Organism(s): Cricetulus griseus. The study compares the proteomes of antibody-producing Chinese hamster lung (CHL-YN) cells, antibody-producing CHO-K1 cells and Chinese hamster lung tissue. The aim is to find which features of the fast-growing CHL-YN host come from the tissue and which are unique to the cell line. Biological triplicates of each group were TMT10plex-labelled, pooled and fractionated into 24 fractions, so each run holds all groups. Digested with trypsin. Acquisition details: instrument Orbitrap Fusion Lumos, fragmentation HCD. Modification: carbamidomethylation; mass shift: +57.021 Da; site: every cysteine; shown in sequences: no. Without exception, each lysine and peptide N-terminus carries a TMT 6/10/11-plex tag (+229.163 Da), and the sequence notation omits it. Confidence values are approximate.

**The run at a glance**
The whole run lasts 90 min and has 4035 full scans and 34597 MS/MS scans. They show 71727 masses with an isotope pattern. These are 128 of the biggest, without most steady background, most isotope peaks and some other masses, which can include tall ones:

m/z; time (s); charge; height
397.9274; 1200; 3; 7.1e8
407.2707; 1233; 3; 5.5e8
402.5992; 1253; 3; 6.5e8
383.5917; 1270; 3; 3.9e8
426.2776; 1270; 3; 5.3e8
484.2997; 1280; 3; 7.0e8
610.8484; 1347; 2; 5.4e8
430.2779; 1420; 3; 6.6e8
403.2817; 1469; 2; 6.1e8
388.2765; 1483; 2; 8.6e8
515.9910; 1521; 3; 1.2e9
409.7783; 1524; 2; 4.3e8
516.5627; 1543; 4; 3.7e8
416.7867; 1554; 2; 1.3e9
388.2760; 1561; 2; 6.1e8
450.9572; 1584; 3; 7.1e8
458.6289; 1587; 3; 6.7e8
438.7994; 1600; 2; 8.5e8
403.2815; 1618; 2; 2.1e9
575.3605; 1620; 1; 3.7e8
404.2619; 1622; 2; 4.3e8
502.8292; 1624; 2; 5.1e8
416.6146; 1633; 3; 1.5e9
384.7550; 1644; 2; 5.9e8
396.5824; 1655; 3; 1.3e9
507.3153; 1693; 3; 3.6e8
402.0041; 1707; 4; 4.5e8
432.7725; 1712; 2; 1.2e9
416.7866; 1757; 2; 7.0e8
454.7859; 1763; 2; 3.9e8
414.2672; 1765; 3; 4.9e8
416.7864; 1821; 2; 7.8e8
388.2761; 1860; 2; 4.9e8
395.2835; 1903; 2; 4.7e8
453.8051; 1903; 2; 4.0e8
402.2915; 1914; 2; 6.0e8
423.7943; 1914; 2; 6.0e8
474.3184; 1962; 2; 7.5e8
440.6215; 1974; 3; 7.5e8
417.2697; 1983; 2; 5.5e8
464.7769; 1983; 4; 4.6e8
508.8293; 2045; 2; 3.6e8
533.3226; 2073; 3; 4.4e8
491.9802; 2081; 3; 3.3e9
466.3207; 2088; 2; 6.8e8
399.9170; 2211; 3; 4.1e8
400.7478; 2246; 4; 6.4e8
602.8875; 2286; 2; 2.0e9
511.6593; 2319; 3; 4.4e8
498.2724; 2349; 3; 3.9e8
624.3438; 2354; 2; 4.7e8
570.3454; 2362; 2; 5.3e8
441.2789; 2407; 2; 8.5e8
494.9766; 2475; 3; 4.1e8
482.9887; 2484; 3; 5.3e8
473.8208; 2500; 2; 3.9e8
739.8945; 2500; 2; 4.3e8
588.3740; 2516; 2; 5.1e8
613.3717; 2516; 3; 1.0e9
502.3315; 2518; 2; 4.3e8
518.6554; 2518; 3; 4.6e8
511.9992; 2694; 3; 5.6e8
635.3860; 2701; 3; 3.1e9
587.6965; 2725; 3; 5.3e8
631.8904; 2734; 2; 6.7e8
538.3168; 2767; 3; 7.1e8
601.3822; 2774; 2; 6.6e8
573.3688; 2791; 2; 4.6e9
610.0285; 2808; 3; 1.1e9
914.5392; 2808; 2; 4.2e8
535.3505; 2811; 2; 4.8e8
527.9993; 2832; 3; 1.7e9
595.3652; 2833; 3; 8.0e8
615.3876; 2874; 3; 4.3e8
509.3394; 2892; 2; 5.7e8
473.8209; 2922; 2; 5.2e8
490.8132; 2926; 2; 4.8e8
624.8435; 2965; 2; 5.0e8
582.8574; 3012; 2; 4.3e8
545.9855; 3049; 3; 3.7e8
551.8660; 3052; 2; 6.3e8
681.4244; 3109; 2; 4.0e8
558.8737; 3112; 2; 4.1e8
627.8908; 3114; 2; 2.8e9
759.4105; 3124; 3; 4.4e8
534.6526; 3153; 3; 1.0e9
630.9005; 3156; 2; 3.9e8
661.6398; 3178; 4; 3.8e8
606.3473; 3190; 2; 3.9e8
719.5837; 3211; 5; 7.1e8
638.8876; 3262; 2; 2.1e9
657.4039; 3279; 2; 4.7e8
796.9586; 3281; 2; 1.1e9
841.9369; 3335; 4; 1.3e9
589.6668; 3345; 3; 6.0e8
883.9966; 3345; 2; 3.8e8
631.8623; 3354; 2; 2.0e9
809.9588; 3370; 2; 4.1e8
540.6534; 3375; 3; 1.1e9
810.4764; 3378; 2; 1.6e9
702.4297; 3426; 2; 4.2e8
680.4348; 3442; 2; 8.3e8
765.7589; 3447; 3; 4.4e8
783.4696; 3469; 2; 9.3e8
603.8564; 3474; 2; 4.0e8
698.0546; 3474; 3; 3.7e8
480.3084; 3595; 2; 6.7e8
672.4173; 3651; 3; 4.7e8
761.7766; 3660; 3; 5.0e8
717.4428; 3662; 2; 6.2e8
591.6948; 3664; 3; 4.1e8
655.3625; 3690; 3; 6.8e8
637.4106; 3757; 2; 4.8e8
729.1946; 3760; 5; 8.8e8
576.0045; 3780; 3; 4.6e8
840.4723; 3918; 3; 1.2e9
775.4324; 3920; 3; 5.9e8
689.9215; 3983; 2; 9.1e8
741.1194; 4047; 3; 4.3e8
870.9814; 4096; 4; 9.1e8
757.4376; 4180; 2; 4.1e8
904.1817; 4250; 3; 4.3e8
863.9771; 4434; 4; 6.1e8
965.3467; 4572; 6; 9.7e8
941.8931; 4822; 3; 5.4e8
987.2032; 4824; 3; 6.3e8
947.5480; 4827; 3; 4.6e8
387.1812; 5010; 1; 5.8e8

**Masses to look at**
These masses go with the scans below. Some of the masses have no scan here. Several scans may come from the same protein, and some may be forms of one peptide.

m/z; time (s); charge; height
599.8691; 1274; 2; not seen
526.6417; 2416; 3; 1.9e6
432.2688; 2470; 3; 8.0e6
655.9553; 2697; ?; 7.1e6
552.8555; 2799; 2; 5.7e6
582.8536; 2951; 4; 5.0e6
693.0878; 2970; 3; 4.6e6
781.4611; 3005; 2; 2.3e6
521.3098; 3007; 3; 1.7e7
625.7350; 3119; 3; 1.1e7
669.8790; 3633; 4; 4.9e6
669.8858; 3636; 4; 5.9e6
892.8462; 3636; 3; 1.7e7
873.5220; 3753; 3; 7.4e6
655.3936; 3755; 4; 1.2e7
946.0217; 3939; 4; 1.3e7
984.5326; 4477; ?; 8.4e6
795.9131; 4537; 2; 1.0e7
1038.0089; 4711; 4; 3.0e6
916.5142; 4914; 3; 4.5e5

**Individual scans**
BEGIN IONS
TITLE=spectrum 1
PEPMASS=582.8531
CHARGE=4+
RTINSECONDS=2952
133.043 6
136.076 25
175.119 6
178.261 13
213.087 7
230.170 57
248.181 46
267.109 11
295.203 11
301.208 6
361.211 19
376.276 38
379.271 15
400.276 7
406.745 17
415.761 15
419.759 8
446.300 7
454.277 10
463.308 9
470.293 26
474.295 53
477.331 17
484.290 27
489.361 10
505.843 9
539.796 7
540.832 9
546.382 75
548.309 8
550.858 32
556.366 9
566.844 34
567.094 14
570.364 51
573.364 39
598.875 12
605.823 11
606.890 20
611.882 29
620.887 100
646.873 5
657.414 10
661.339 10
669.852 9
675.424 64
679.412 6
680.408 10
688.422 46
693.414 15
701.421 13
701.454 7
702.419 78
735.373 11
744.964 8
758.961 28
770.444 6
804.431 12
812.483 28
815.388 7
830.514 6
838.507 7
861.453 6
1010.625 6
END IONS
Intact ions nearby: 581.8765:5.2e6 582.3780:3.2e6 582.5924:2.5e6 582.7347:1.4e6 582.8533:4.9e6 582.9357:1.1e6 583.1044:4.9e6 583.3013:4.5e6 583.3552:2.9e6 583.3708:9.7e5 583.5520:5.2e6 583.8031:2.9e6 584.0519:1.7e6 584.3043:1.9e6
Best match: AVKPVGETYIHEGLK
Conf.: 99%
Source protein: Anthrax toxin receptor (Antxr2, A0A061IJ36)
Fragment assignments: b8++ = 620.887, b9++ = 702.419, y3+ = 546.382, y4+ = 675.424, intact tag = 230.170, b7++ = 570.364, y1+ = 376.276, b8-H2O++ = 611.882, b10++ = 758.961, y5+ = 812.483, immonium Y = 136.076, y5++ = 406.745, b5++ = 477.331, b3++ = 379.271, b9-H2O++ = 693.414, int HE = 267.109, y6-H2O++ = 454.277, y2+ = 489.361, y4-H2O+ = 657.414, b6++ = 505.843, b2+ = 400.276, b1+ = 301.208

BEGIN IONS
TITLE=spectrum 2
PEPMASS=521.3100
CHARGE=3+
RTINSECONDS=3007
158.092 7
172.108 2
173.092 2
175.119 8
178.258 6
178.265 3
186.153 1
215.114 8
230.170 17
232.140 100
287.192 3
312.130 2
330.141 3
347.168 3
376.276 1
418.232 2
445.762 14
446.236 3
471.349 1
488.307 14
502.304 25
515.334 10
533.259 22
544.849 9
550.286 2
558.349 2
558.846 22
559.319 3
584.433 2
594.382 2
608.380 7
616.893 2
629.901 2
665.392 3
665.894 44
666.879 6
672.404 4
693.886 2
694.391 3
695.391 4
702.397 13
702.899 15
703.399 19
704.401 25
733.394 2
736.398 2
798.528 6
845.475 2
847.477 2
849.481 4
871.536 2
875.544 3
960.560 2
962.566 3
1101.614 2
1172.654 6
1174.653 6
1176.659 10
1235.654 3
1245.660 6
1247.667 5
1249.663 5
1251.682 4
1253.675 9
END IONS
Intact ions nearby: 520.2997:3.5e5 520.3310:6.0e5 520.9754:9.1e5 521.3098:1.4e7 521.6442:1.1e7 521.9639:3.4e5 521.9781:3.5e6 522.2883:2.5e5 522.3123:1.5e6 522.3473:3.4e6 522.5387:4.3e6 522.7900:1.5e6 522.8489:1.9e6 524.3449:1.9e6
Best match: GMDKLIVDGR
Conf.: 99%
Source protein: T-complex protein 1 subunit eta (Cct7, A0A8C2LPX1)
Fragment assignments: y2+ = 232.140, b8++ = 665.894, b5++ = 502.304, b6++ = 558.846, b3+ = 533.259, intact tag = 230.170, b4++ = 445.762, y7++ = 515.334, y1+ = 175.119, y2-NH3+ = 215.114, b7++ = 608.380, y1-NH3+ = 158.092, y6+ = 672.404, y3-NH3+ = 330.141, y5+ = 559.319, y4+ = 446.236, b1+ = 287.192, y3+ = 347.168, b2+ = 418.232, int KLI = 584.433, int KL = 471.349

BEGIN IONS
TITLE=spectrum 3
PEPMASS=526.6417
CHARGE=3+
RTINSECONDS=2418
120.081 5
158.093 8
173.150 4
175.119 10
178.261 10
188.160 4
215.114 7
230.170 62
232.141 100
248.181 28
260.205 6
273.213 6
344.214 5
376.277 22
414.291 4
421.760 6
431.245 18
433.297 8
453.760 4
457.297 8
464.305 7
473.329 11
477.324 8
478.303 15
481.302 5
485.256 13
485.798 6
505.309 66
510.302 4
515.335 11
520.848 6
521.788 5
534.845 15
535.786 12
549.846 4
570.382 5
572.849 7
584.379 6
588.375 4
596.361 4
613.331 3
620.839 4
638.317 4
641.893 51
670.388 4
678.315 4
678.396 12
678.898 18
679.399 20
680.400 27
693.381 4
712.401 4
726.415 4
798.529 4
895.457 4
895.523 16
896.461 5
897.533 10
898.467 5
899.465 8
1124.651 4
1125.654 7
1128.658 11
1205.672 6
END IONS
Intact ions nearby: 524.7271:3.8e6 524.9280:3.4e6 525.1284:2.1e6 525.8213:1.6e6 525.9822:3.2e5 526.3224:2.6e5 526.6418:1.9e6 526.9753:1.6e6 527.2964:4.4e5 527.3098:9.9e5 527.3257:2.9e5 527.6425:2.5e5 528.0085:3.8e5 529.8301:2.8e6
Relative to scan 2, the neutral mass is about 16.00 Da heavier. The peaks in common include scan 2's y1+, y2+ and y7++. Shifted by that mass, divided by the ion's charge: that scan's b4++ to 453.760, b5++ to 510.302.
Best match: GM(+15.99)DKLIVDGR
Conf.: 99%
Source protein: T-complex protein 1 subunit eta (Cct7, A0A8C2LPX1)
Fragment assignments: y2+ = 232.141, prec-CH4SO+++ = 505.309, intact tag = 230.170, y9+++ = 431.245, b3-CH4SO+ = 485.256, y7++ = 515.335, y1+ = 175.119, y1-NH3+ = 158.093, y8++ = 572.849, y2-NH3+ = 215.114, b5++ = 510.302, b4++ = 453.760

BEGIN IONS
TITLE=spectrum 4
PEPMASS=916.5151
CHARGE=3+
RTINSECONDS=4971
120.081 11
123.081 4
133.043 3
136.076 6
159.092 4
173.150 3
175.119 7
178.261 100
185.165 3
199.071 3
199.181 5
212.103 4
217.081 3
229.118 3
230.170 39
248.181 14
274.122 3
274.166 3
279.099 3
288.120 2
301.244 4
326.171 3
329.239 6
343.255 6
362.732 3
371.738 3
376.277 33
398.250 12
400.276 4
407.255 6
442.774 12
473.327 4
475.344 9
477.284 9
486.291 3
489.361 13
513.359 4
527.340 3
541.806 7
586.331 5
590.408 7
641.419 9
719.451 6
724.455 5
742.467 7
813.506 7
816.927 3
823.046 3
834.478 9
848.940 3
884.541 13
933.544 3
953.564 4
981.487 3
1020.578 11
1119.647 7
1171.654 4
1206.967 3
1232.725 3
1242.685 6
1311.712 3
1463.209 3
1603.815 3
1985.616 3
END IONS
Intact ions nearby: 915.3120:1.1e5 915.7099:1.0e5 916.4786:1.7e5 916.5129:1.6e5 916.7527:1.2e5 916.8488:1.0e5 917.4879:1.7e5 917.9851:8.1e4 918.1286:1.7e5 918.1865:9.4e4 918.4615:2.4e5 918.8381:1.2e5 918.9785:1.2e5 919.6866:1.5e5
Best match: INALTAASEAACLIVSVDETIK
Conf.: 99%
Source protein: T-complex protein 1 subunit eta (Cct7, A0A8C2LPX1)
Fragment assignments: intact tag = 230.170, y1+ = 376.277, b7+ = 884.541, y2+ = 489.361, y7+ = 1020.578, y5+ = 834.478, b4+ = 641.419, b5+ = 742.467, y3+ = 590.408, y8+ = 1119.647, b6+ = 813.506, y4+ = 719.451, b11+ = 1242.685, b1+ = 343.255, b5-H2O+ = 724.455, b8-H2O+ = 953.564, b10+ = 1171.654, y6+ = 933.544, immonium C(cam) = 133.043, y9+ = 1232.725, int ASE = 288.120

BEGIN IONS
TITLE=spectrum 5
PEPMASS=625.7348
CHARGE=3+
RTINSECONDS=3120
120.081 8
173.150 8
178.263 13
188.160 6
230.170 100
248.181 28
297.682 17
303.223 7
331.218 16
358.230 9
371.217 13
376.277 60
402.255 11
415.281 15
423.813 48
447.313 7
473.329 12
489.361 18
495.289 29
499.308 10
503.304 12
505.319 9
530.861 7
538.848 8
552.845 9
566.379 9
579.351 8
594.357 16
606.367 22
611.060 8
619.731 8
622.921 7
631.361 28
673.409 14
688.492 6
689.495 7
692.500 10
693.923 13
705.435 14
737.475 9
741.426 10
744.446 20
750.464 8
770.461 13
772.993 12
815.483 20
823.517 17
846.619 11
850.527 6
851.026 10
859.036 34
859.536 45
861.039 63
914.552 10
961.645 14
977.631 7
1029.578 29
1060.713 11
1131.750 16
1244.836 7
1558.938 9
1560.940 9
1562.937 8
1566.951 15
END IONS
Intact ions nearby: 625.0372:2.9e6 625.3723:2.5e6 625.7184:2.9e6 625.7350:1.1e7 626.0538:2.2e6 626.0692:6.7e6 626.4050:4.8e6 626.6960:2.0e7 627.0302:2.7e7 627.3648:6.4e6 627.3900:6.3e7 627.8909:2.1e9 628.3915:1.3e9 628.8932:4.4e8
Best match: TATQLAVDKIK
Conf.: 99%
Source protein: T-complex protein 1 subunit eta (Cct7, A0A8C2LPX1)
Fragment assignments: intact tag = 230.170, y1+ = 376.277, y3++ = 423.813, b8+ = 1029.578, b4+ = 631.361, b6+ = 815.483, b5+ = 744.446, y2+ = 489.361, y6+ = 1131.750, b1+ = 331.218, y4+ = 961.645, b9++ = 693.923, b3+ = 503.304, y10++ = 772.993, y5+ = 1060.713, y3+ = 846.619, b2+ = 402.255, b7+ = 914.552, y6++ = 566.379, y9++ = 737.475, b10++ = 750.464, prec-H2O+++ = 619.731, a1+ = 303.223, y5++ = 530.861, y7++ = 622.921, y7+ = 1244.836

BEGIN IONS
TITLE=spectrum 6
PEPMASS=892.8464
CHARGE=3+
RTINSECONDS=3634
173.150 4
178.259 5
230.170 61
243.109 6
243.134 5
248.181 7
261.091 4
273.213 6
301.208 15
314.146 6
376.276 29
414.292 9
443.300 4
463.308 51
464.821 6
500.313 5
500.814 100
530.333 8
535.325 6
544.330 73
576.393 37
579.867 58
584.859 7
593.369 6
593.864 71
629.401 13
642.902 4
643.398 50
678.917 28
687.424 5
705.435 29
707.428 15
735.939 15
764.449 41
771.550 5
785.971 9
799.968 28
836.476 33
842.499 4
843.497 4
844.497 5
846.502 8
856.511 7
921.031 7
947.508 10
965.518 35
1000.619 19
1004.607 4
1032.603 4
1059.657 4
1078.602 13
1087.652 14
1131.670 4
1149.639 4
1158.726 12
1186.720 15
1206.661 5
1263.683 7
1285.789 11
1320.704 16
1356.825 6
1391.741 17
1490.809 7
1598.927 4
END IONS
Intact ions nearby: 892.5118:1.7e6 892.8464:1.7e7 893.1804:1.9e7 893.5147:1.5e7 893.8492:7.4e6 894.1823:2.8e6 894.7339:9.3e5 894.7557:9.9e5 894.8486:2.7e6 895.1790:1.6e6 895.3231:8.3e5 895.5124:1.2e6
Best match: AIKNDSVVAGGGAIEMELSK
Conf.: 99%
Source protein: T-complex protein 1 subunit eta (Cct7, A0A8C2LPX1)
Fragment assignments: b5++ = 500.814, b6++ = 544.330, b7++ = 593.864, intact tag = 230.170, y2+ = 463.308, b8++ = 643.398, b12++ = 764.449, y3+ = 576.393, y6+ = 965.518, y5+ = 836.476, y4+ = 705.435, y1+ = 376.276, b13++ = 799.968, b9++ = 678.917, b5+ = 1000.619, y12+ = 1391.741, y11+ = 1320.704, b7+ = 1186.720, b11++ = 735.939, b1+ = 301.208, b10++ = 707.428, b6+ = 1087.652, y7+ = 1078.602, a7+ = 1158.726, b8+ = 1285.789, y6-H2O+ = 947.508, b2+ = 414.292, b15++ = 921.031, b14++ = 856.511, y13+ = 1490.809, b7-H2O++ = 584.859, y10+ = 1263.683, int AGGG = 243.109, a1+ = 273.213, b9+ = 1356.825, b6-H2O++ = 535.325, y4-H2O+ = 687.424, y9+ = 1206.661, b3+ = 771.550, int IE = 243.134, y8+ = 1149.639, int EM = 261.091, b13+ = 1598.927, a6+ = 1059.657, b4++ = 443.300

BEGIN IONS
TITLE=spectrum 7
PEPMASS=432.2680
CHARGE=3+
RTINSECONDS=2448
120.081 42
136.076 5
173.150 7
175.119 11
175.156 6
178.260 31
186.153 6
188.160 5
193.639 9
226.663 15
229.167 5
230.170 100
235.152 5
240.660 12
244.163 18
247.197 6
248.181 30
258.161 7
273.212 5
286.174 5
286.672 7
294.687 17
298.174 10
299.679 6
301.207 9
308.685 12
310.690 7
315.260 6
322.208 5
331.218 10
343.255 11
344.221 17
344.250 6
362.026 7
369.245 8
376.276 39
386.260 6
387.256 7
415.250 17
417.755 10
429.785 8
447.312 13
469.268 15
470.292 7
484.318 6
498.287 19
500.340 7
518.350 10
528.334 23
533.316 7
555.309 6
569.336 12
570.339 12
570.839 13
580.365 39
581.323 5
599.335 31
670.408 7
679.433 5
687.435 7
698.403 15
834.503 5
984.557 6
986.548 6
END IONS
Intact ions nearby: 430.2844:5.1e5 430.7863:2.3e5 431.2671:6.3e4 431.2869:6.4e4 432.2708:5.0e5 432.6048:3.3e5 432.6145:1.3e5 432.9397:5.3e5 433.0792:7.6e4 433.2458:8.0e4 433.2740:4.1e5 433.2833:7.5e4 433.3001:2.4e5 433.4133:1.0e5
Best match: RETVFGK
Conf.: 99%
Source protein: Calcium-transporting ATPase (Atp2b1, A0A8C2MK36)
Fragment assignments: intact tag = 230.170, immonium F = 120.081, y3+ = 580.365, y1+ = 376.276, b3-NH3+ = 599.335, b2-NH3+ = 498.287, b4-NH3+ = 698.403, b3++ = 308.685, b1++ = 193.639, b2++ = 258.161, b3-H2O++ = 299.679, y4+ = 679.433

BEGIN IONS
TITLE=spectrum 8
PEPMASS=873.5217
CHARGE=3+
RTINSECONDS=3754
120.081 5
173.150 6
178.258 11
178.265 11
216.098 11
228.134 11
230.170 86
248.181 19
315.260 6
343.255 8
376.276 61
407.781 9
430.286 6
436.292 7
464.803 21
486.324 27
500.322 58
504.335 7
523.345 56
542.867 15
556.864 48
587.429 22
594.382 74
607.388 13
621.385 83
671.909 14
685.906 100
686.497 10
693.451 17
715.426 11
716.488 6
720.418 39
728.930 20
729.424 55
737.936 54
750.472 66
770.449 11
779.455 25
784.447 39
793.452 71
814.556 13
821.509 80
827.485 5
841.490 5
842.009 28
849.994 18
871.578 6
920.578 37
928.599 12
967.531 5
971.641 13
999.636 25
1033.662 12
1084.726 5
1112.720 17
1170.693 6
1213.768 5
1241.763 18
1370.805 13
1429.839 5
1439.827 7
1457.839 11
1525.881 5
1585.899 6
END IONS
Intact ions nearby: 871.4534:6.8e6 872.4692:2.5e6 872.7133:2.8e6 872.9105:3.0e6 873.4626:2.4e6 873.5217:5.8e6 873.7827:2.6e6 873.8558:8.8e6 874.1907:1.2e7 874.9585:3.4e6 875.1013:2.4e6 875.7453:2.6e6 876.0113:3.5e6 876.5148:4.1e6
Best match: KVQGGALEESQLVAGVAFK
Conf.: 99%
Source protein: T-complex protein 1 subunit eta (Cct7, A0A8C2LPX1)
Fragment assignments: b9++ = 685.906, intact tag = 230.170, b8++ = 621.385, y6+ = 821.509, y3+ = 594.382, b11++ = 793.452, y5+ = 750.472, y1+ = 376.276, b6++ = 500.322, y2+ = 523.345, b10++ = 729.424, b7++ = 556.864, b11-H2O++ = 784.447, b10-H2O++ = 720.418, y7+ = 920.578, b6+ = 999.636, b1+ = 587.429, b5++ = 464.803, b8+ = 1241.763, b12++ = 849.994, b7+ = 1112.720, y4+ = 693.451, b9+ = 1370.805, b3+ = 814.556, a6+ = 971.641, y8+ = 1033.662, b5+ = 928.599, int VQ = 228.134, b10+ = 1457.839, int SQ = 216.098, b2+ = 686.497, b3++ = 407.781, b10-H2O+ = 1439.827, b4++ = 436.292, b11+ = 1585.899, b4+ = 871.578, a7+ = 1084.726, a8+ = 1213.768, a10+ = 1429.839, immonium F = 120.081

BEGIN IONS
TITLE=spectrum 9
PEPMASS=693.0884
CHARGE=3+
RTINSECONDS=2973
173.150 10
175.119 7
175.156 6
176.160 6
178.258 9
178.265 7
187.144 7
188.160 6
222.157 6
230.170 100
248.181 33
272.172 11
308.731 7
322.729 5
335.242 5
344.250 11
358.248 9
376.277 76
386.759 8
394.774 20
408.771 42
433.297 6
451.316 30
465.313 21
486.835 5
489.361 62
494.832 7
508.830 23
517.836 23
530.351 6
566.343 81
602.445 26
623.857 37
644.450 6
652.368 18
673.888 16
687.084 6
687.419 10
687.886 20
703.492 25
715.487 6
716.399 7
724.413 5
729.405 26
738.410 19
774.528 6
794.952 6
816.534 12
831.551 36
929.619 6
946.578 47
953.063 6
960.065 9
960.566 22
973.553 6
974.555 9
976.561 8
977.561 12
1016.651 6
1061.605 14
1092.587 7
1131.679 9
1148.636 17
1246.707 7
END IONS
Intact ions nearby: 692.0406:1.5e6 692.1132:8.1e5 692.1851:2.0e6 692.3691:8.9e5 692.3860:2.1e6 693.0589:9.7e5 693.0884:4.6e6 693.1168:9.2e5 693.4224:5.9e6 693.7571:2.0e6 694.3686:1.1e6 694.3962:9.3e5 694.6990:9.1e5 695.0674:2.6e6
Best match: GKATISN(+0.98)DGATILK
Conf.: 98%
Source protein: T-complex protein 1 subunit eta (Cct7, A0A8C2LPX1)
Fragment assignments: intact tag = 230.170, b7++ = 566.343, y1+ = 376.277, y2+ = 489.361, y7+ = 946.578, b4++ = 408.771, b8++ = 623.857, y6+ = 831.551, y3+ = 602.445, b11-H2O++ = 729.405, y4+ = 703.492, b6++ = 508.830, b5++ = 465.313, b10++ = 687.886, b11++ = 738.410, b9++ = 652.368, y9+ = 1148.636, y8+ = 1061.605, b4+ = 816.534, prec-NH3+++ = 687.419, b3++ = 358.248, b7+ = 1131.679, b8+ = 1246.707, prec-H2O+++ = 687.084, b5+ = 929.619, b3+ = 715.487, b6+ = 1016.651, y5+ = 774.528, b2+ = 644.450, int KAT = 530.351, b12++ = 794.952, b2++ = 322.729

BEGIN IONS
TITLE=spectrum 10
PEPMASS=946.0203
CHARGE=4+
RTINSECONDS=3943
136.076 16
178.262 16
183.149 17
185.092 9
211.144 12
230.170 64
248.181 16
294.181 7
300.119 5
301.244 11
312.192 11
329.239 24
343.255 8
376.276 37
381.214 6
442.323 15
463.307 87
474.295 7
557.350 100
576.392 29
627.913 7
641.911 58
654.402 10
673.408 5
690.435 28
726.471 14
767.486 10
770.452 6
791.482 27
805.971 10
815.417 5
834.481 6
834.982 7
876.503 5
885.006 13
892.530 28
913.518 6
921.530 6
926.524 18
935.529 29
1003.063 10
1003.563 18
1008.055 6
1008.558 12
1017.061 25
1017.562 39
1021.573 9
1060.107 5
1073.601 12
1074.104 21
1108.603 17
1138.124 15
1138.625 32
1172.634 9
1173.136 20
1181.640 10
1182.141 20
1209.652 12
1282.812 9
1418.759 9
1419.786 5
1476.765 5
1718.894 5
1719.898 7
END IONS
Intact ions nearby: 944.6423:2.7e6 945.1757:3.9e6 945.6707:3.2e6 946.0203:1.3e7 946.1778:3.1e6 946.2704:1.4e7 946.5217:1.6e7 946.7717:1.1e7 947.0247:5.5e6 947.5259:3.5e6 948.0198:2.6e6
Best match: VIDPITGKPCAGTTYLESPLTSETTNLSK
Conf.: 99%
Source protein: Small ribosomal subunit protein uS17m (Mrps17, G3I2M4)
Fragment assignments: b3+ = 557.350, y2+ = 463.307, intact tag = 230.170, b8++ = 641.911, b15++ isotope = 1017.562, y1+ = 376.276, b17++ isotope = 1138.625, y3+ = 576.392, b14++ = 935.529, y4+ = 690.435, y6+ = 892.530, y5+ = 791.482, b15++ = 1017.061, b1+ = 329.239, b16++ isotope = 1074.104, b18-NH3++ = 1173.136, b18++ isotope = 1182.141, y7-H2O+ = 1003.563, b14-H2O++ = 926.524, int PI-CO = 183.149, y8+ = 1108.603, immonium Y = 136.076, b2+ = 442.323, b17++ = 1138.124, int PITGK = 726.471, b13++ = 885.006, int PI = 211.144, b15-H2O++ isotope = 1008.558, b16++ = 1073.601, y9+ = 1209.652, a1+ = 301.244, int PIT = 312.192, b5+ = 767.486, b11++ = 805.971, b4+ = 654.402, b18++ = 1181.640, b18-H2O++ = 1172.634, y7+ = 1021.573, int SP = 185.092, b8+ = 1282.812, b12++ isotope = 834.982, int PIT-H2O = 294.181, b12++ = 834.481, b15-H2O++ = 1008.055, b10++ = 770.452, y4-NH3+ = 673.408, y11+ = 1419.786

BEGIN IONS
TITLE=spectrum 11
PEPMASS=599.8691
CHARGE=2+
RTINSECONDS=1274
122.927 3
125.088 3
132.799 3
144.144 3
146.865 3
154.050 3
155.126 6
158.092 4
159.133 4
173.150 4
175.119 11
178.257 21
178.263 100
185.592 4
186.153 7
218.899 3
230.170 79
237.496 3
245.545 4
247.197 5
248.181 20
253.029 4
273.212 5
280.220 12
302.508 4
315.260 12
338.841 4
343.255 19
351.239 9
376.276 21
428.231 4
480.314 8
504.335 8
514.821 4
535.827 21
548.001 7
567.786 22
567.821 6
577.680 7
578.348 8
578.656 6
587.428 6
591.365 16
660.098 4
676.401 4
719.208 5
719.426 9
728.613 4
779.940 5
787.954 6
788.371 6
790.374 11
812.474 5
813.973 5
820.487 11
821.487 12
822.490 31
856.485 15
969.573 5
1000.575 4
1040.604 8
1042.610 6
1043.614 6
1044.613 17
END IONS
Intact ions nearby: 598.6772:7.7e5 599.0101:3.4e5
Best match: IHQSGAK
Conf.: 95%
Source protein: T-complex protein 1 subunit eta (Cct7, A0A8C2LPX1)
Fragment assignments: intact tag = 230.170, y1+ = 376.276, b1+ = 343.255, y4+ = 591.365, y6+ = 856.485, a1+ = 315.260, y5+ = 719.426, b2+ = 480.314, y3+ = 504.335

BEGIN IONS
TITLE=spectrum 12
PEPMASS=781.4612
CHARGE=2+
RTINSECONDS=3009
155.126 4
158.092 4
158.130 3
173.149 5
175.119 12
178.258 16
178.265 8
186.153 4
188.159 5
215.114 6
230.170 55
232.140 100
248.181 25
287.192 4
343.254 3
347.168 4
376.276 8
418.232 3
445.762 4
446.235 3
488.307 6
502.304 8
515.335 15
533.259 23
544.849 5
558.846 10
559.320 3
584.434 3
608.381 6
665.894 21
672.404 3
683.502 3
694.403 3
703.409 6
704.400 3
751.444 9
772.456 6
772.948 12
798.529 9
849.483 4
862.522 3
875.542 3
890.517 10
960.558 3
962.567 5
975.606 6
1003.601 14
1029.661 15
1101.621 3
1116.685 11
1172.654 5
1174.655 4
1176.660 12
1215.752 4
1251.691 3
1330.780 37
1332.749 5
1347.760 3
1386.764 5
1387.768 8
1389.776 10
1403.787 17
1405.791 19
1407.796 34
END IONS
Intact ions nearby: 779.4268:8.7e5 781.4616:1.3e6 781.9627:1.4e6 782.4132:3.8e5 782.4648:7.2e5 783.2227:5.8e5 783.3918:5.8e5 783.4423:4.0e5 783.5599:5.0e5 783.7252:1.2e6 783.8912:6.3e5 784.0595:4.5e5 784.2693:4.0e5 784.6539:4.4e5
The same neutral mass as scan 2, in a different charge state and at about the same time. The peaks in common include scan 2's b8++, y1+, y2+, y3+, y4+, y5+, y6+ and y7++.
Best match: GMDKLIVDGR
Conf.: 99%
Source protein: T-complex protein 1 subunit eta (Cct7, A0A8C2LPX1)
Fragment assignments: y2+ = 232.140, intact tag = 230.170, b8+ = 1330.780, b3+ = 533.259, b8++ = 665.894, y7+ = 1029.661, y7++ = 515.335, b5+ = 1003.601, prec-NH3++ = 772.948, y1+ = 175.119, b6+ = 1116.685, b6++ = 558.846, b4+ = 890.517, b5++ = 502.304, y2-NH3+ = 215.114, b7++ = 608.381, prec-H2O++ = 772.456, a5+ = 975.606, y1-NH3+ = 158.092, y3+ = 347.168, b1+ = 287.192, b7+ = 1215.752, y5+ = 559.320, y6+ = 672.404, y4+ = 446.235, b9++ = 694.403, int KLIV = 683.502, int KLI = 584.434, b2+ = 418.232, a4+ = 862.522

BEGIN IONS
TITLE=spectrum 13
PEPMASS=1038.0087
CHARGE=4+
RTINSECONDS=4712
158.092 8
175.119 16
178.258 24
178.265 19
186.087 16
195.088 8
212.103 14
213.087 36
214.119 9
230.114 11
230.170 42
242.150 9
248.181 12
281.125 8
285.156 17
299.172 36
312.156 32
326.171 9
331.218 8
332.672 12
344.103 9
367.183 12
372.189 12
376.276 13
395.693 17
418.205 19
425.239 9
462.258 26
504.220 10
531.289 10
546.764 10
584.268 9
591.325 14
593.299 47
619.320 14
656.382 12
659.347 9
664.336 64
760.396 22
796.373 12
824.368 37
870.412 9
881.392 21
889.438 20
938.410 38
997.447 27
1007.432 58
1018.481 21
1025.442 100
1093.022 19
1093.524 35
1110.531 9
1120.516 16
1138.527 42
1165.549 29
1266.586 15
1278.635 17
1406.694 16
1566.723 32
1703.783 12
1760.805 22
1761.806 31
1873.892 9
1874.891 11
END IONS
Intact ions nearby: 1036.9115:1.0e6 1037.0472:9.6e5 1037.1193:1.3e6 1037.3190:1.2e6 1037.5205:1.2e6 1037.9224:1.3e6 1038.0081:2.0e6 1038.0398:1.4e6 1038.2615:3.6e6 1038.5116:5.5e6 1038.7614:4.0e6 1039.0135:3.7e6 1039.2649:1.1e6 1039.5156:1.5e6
Best match: TMMACGGSIQTSVNALIPDVLGHCQLFEETQIGGER
Conf.: 99%
Source protein: T-complex protein 1 subunit eta (Cct7, A0A8C2LPX1)
Fragment assignments: b8+ = 1025.442, b4+ = 664.336, b8-H2O+ = 1007.432, b3+ = 593.299, intact tag = 230.170, b9+ = 1138.527, b7+ = 938.410, b5+ = 824.368, int PD = 213.087, int NAL = 299.172, y19++ isotope = 1093.524, y13+ = 1566.723, int PDV = 312.156, y15+ isotope = 1761.806, y10+ = 1165.549, a8+ = 997.447, b2+ = 462.258, y15+ = 1760.805, y7+ = 760.396, y9+ = 1018.481, b6+ = 881.392, y8+ = 889.438, y4+ = 418.205, y19++ = 1093.022, y11+ = 1278.635, int VNA = 285.156, y12+ = 1406.694, b9-H2O+ = 1120.516, int NA = 186.087, y1+ = 175.119, b10+ = 1266.586, int PDVLGH = 619.320, int QT-H2O = 212.103, y7-NH3++ = 372.189, y14+ = 1703.783, a5+ = 796.373, y16+ isotope = 1874.891, int QT = 230.114, y5+ = 531.289, a9+ = 1110.531, int IQ = 242.150, y6+ = 659.347, int IPD = 326.171, int IPDV = 425.239, int VN = 214.119, y16+ = 1873.892, y1-NH3+ = 158.092, int GH = 195.088, b1+ = 331.218

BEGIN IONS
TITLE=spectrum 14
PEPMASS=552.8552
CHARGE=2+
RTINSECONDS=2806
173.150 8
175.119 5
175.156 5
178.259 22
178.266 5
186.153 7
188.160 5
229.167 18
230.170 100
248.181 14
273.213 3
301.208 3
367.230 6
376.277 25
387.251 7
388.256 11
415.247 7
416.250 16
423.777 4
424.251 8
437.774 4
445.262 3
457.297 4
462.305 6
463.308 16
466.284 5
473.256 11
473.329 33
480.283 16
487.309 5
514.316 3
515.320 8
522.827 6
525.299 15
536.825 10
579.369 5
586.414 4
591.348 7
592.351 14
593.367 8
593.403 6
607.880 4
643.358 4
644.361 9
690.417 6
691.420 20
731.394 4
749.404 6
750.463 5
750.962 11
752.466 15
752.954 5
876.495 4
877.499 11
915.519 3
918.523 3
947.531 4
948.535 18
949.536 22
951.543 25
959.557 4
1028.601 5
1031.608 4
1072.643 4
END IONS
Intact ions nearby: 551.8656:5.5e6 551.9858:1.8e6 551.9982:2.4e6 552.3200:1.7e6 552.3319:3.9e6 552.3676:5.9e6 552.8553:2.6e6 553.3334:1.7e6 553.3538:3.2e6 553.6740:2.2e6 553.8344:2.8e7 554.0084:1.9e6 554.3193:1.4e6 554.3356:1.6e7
Best match: unknown

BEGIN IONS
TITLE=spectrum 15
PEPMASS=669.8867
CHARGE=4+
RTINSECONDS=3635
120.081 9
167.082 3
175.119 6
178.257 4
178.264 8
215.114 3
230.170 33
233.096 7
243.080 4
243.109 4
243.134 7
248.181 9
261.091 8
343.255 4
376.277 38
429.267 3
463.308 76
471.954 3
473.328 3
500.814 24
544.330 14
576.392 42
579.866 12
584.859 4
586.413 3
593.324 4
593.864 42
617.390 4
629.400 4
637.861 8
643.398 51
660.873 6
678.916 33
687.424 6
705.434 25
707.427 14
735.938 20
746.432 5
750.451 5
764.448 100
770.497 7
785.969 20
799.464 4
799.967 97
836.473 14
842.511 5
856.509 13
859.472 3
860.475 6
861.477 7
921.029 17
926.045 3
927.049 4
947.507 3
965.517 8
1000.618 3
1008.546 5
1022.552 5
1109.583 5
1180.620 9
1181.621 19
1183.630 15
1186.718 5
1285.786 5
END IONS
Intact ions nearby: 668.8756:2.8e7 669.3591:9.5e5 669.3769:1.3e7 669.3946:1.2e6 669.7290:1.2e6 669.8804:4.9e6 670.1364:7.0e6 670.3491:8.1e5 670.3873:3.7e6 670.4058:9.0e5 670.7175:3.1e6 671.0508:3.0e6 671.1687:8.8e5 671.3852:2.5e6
Same neutral mass as scan 6, in a different charge state and at about the same time. Recurring here: that scan's b14++, b15++, y1+, y2+, y3+, y4+, y5+ and y6+.
Best match: AIKNDSVVAGGGAIEMELSK
Conf.: 98%
Source protein: T-complex protein 1 subunit eta (Cct7, A0A8C2LPX1)
Fragment assignments: b12++ = 764.448, b13++ = 799.967, y2+ = 463.308, b8++ = 643.398, b7++ = 593.864, y3+ = 576.392, y1+ = 376.277, b9++ = 678.916, intact tag = 230.170, y4+ = 705.434, b5++ = 500.814, b11++ = 735.938, b15++ = 921.029, b6++ = 544.330, y5+ = 836.473, b10++ = 707.427, b14++ = 856.509, y6+ = 965.517, int EM = 261.091, int EM-CO = 233.096, int IE = 243.134, y4-H2O+ = 687.424, b8+ = 1285.786, b7+ = 1186.718, b7-H2O++ = 584.859, int EM-H2O = 243.080, int AGGG = 243.109, b5+ = 1000.618, y6-H2O+ = 947.507

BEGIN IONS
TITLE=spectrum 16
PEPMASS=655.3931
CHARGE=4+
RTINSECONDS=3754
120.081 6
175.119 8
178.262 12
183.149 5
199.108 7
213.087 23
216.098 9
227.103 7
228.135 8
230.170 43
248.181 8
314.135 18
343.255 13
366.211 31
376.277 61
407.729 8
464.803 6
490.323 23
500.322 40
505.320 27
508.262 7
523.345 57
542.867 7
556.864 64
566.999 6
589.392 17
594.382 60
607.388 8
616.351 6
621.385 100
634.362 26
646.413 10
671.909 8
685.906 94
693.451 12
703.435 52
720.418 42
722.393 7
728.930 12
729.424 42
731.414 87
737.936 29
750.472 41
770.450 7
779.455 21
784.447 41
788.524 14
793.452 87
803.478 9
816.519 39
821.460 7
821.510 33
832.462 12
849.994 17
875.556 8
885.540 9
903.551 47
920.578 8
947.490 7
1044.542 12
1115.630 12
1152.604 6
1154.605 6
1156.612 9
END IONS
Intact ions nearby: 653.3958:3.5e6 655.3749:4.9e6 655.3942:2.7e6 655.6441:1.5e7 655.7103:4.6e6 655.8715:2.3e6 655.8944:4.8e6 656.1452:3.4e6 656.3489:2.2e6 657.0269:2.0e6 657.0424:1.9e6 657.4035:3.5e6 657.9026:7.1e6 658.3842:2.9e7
The same neutral mass as scan 8, at another charge and at about the same time. Shared peaks include that scan's b12++, y1+, y2+, y3+, y4+, y5+, y6+ and y7+.
Best match: KVQGGALEESQLVAGVAFK
Conf.: 99%
Source protein: T-complex protein 1 subunit eta (Cct7, A0A8C2LPX1)
Fragment assignments: b8++ = 621.385, b9++ = 685.906, b11++ = 793.452, b7++ = 556.864, y1+ = 376.277, y3+ = 594.382, y2+ = 523.345, y7-NH3+ = 903.551, intact tag = 230.170, b10-H2O++ = 720.418, b10++ = 729.424, b11-H2O++ = 784.447, y5+ = 750.472, b6++ = 500.322, y6+ = 821.510, b12++ = 849.994, y4+ = 693.451, int SQ = 216.098, int VQ = 228.135, y7+ = 920.578, b5++ = 464.803, immonium F = 120.081
Probable second peptide in the scan: IFVGGLNPEATEEK, 3+, precursor 654.70. Ions: b2+ = 490.323, y2+ = 505.320, b3+ = 589.392, y3+ = 634.362, b4+ = 646.413, b5+ = 703.435, b6+ = 816.519

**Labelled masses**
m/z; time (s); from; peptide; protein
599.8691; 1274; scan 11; IHQSGAK; Cct7
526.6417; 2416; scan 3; GM(+15.99)DKLIVDGR; Cct7
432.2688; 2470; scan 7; RETVFGK; Atp2b1
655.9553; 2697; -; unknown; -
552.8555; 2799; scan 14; unknown; -
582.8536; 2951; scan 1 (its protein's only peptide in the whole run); AVKPVGETYIHEGLK; Antxr2 (rests on one peptide)
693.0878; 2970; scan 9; GKATISN(+0.98)DGATILK; Cct7
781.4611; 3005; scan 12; GMDKLIVDGR; Cct7
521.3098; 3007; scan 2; GMDKLIVDGR; Cct7
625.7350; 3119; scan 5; TATQLAVDKIK; Cct7
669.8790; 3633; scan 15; AIKNDSVVAGGGAIEMELSK; Cct7
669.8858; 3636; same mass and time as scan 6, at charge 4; AIKNDSVVAGGGAIEMELSK; Cct7
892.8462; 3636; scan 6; AIKNDSVVAGGGAIEMELSK; Cct7
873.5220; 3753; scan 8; KVQGGALEESQLVAGVAFK; Cct7
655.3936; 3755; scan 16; KVQGGALEESQLVAGVAFK; Cct7
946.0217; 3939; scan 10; VIDPITGKPCAGTTYLESPLTSETTNLSK; Mrps17
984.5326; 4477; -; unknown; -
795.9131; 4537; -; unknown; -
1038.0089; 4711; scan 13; TMMACGGSIQTSVNALIPDVLGHCQLFEETQIGGER; Cct7
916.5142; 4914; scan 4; INALTAASEAACLIVSVDETIK; Cct7

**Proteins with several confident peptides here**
- Scans 2, 3, 4, 5, 6, 8, 9, 11, 12, 13, 15 and 16: 8 peptides of T-complex protein 1 subunit eta (Cct7, A0A8C2LPX1). These scans cover residues 44-67, 127-137, 199-217, 281-287, 322-357, 399-418 and 500-521 of its 543 residues.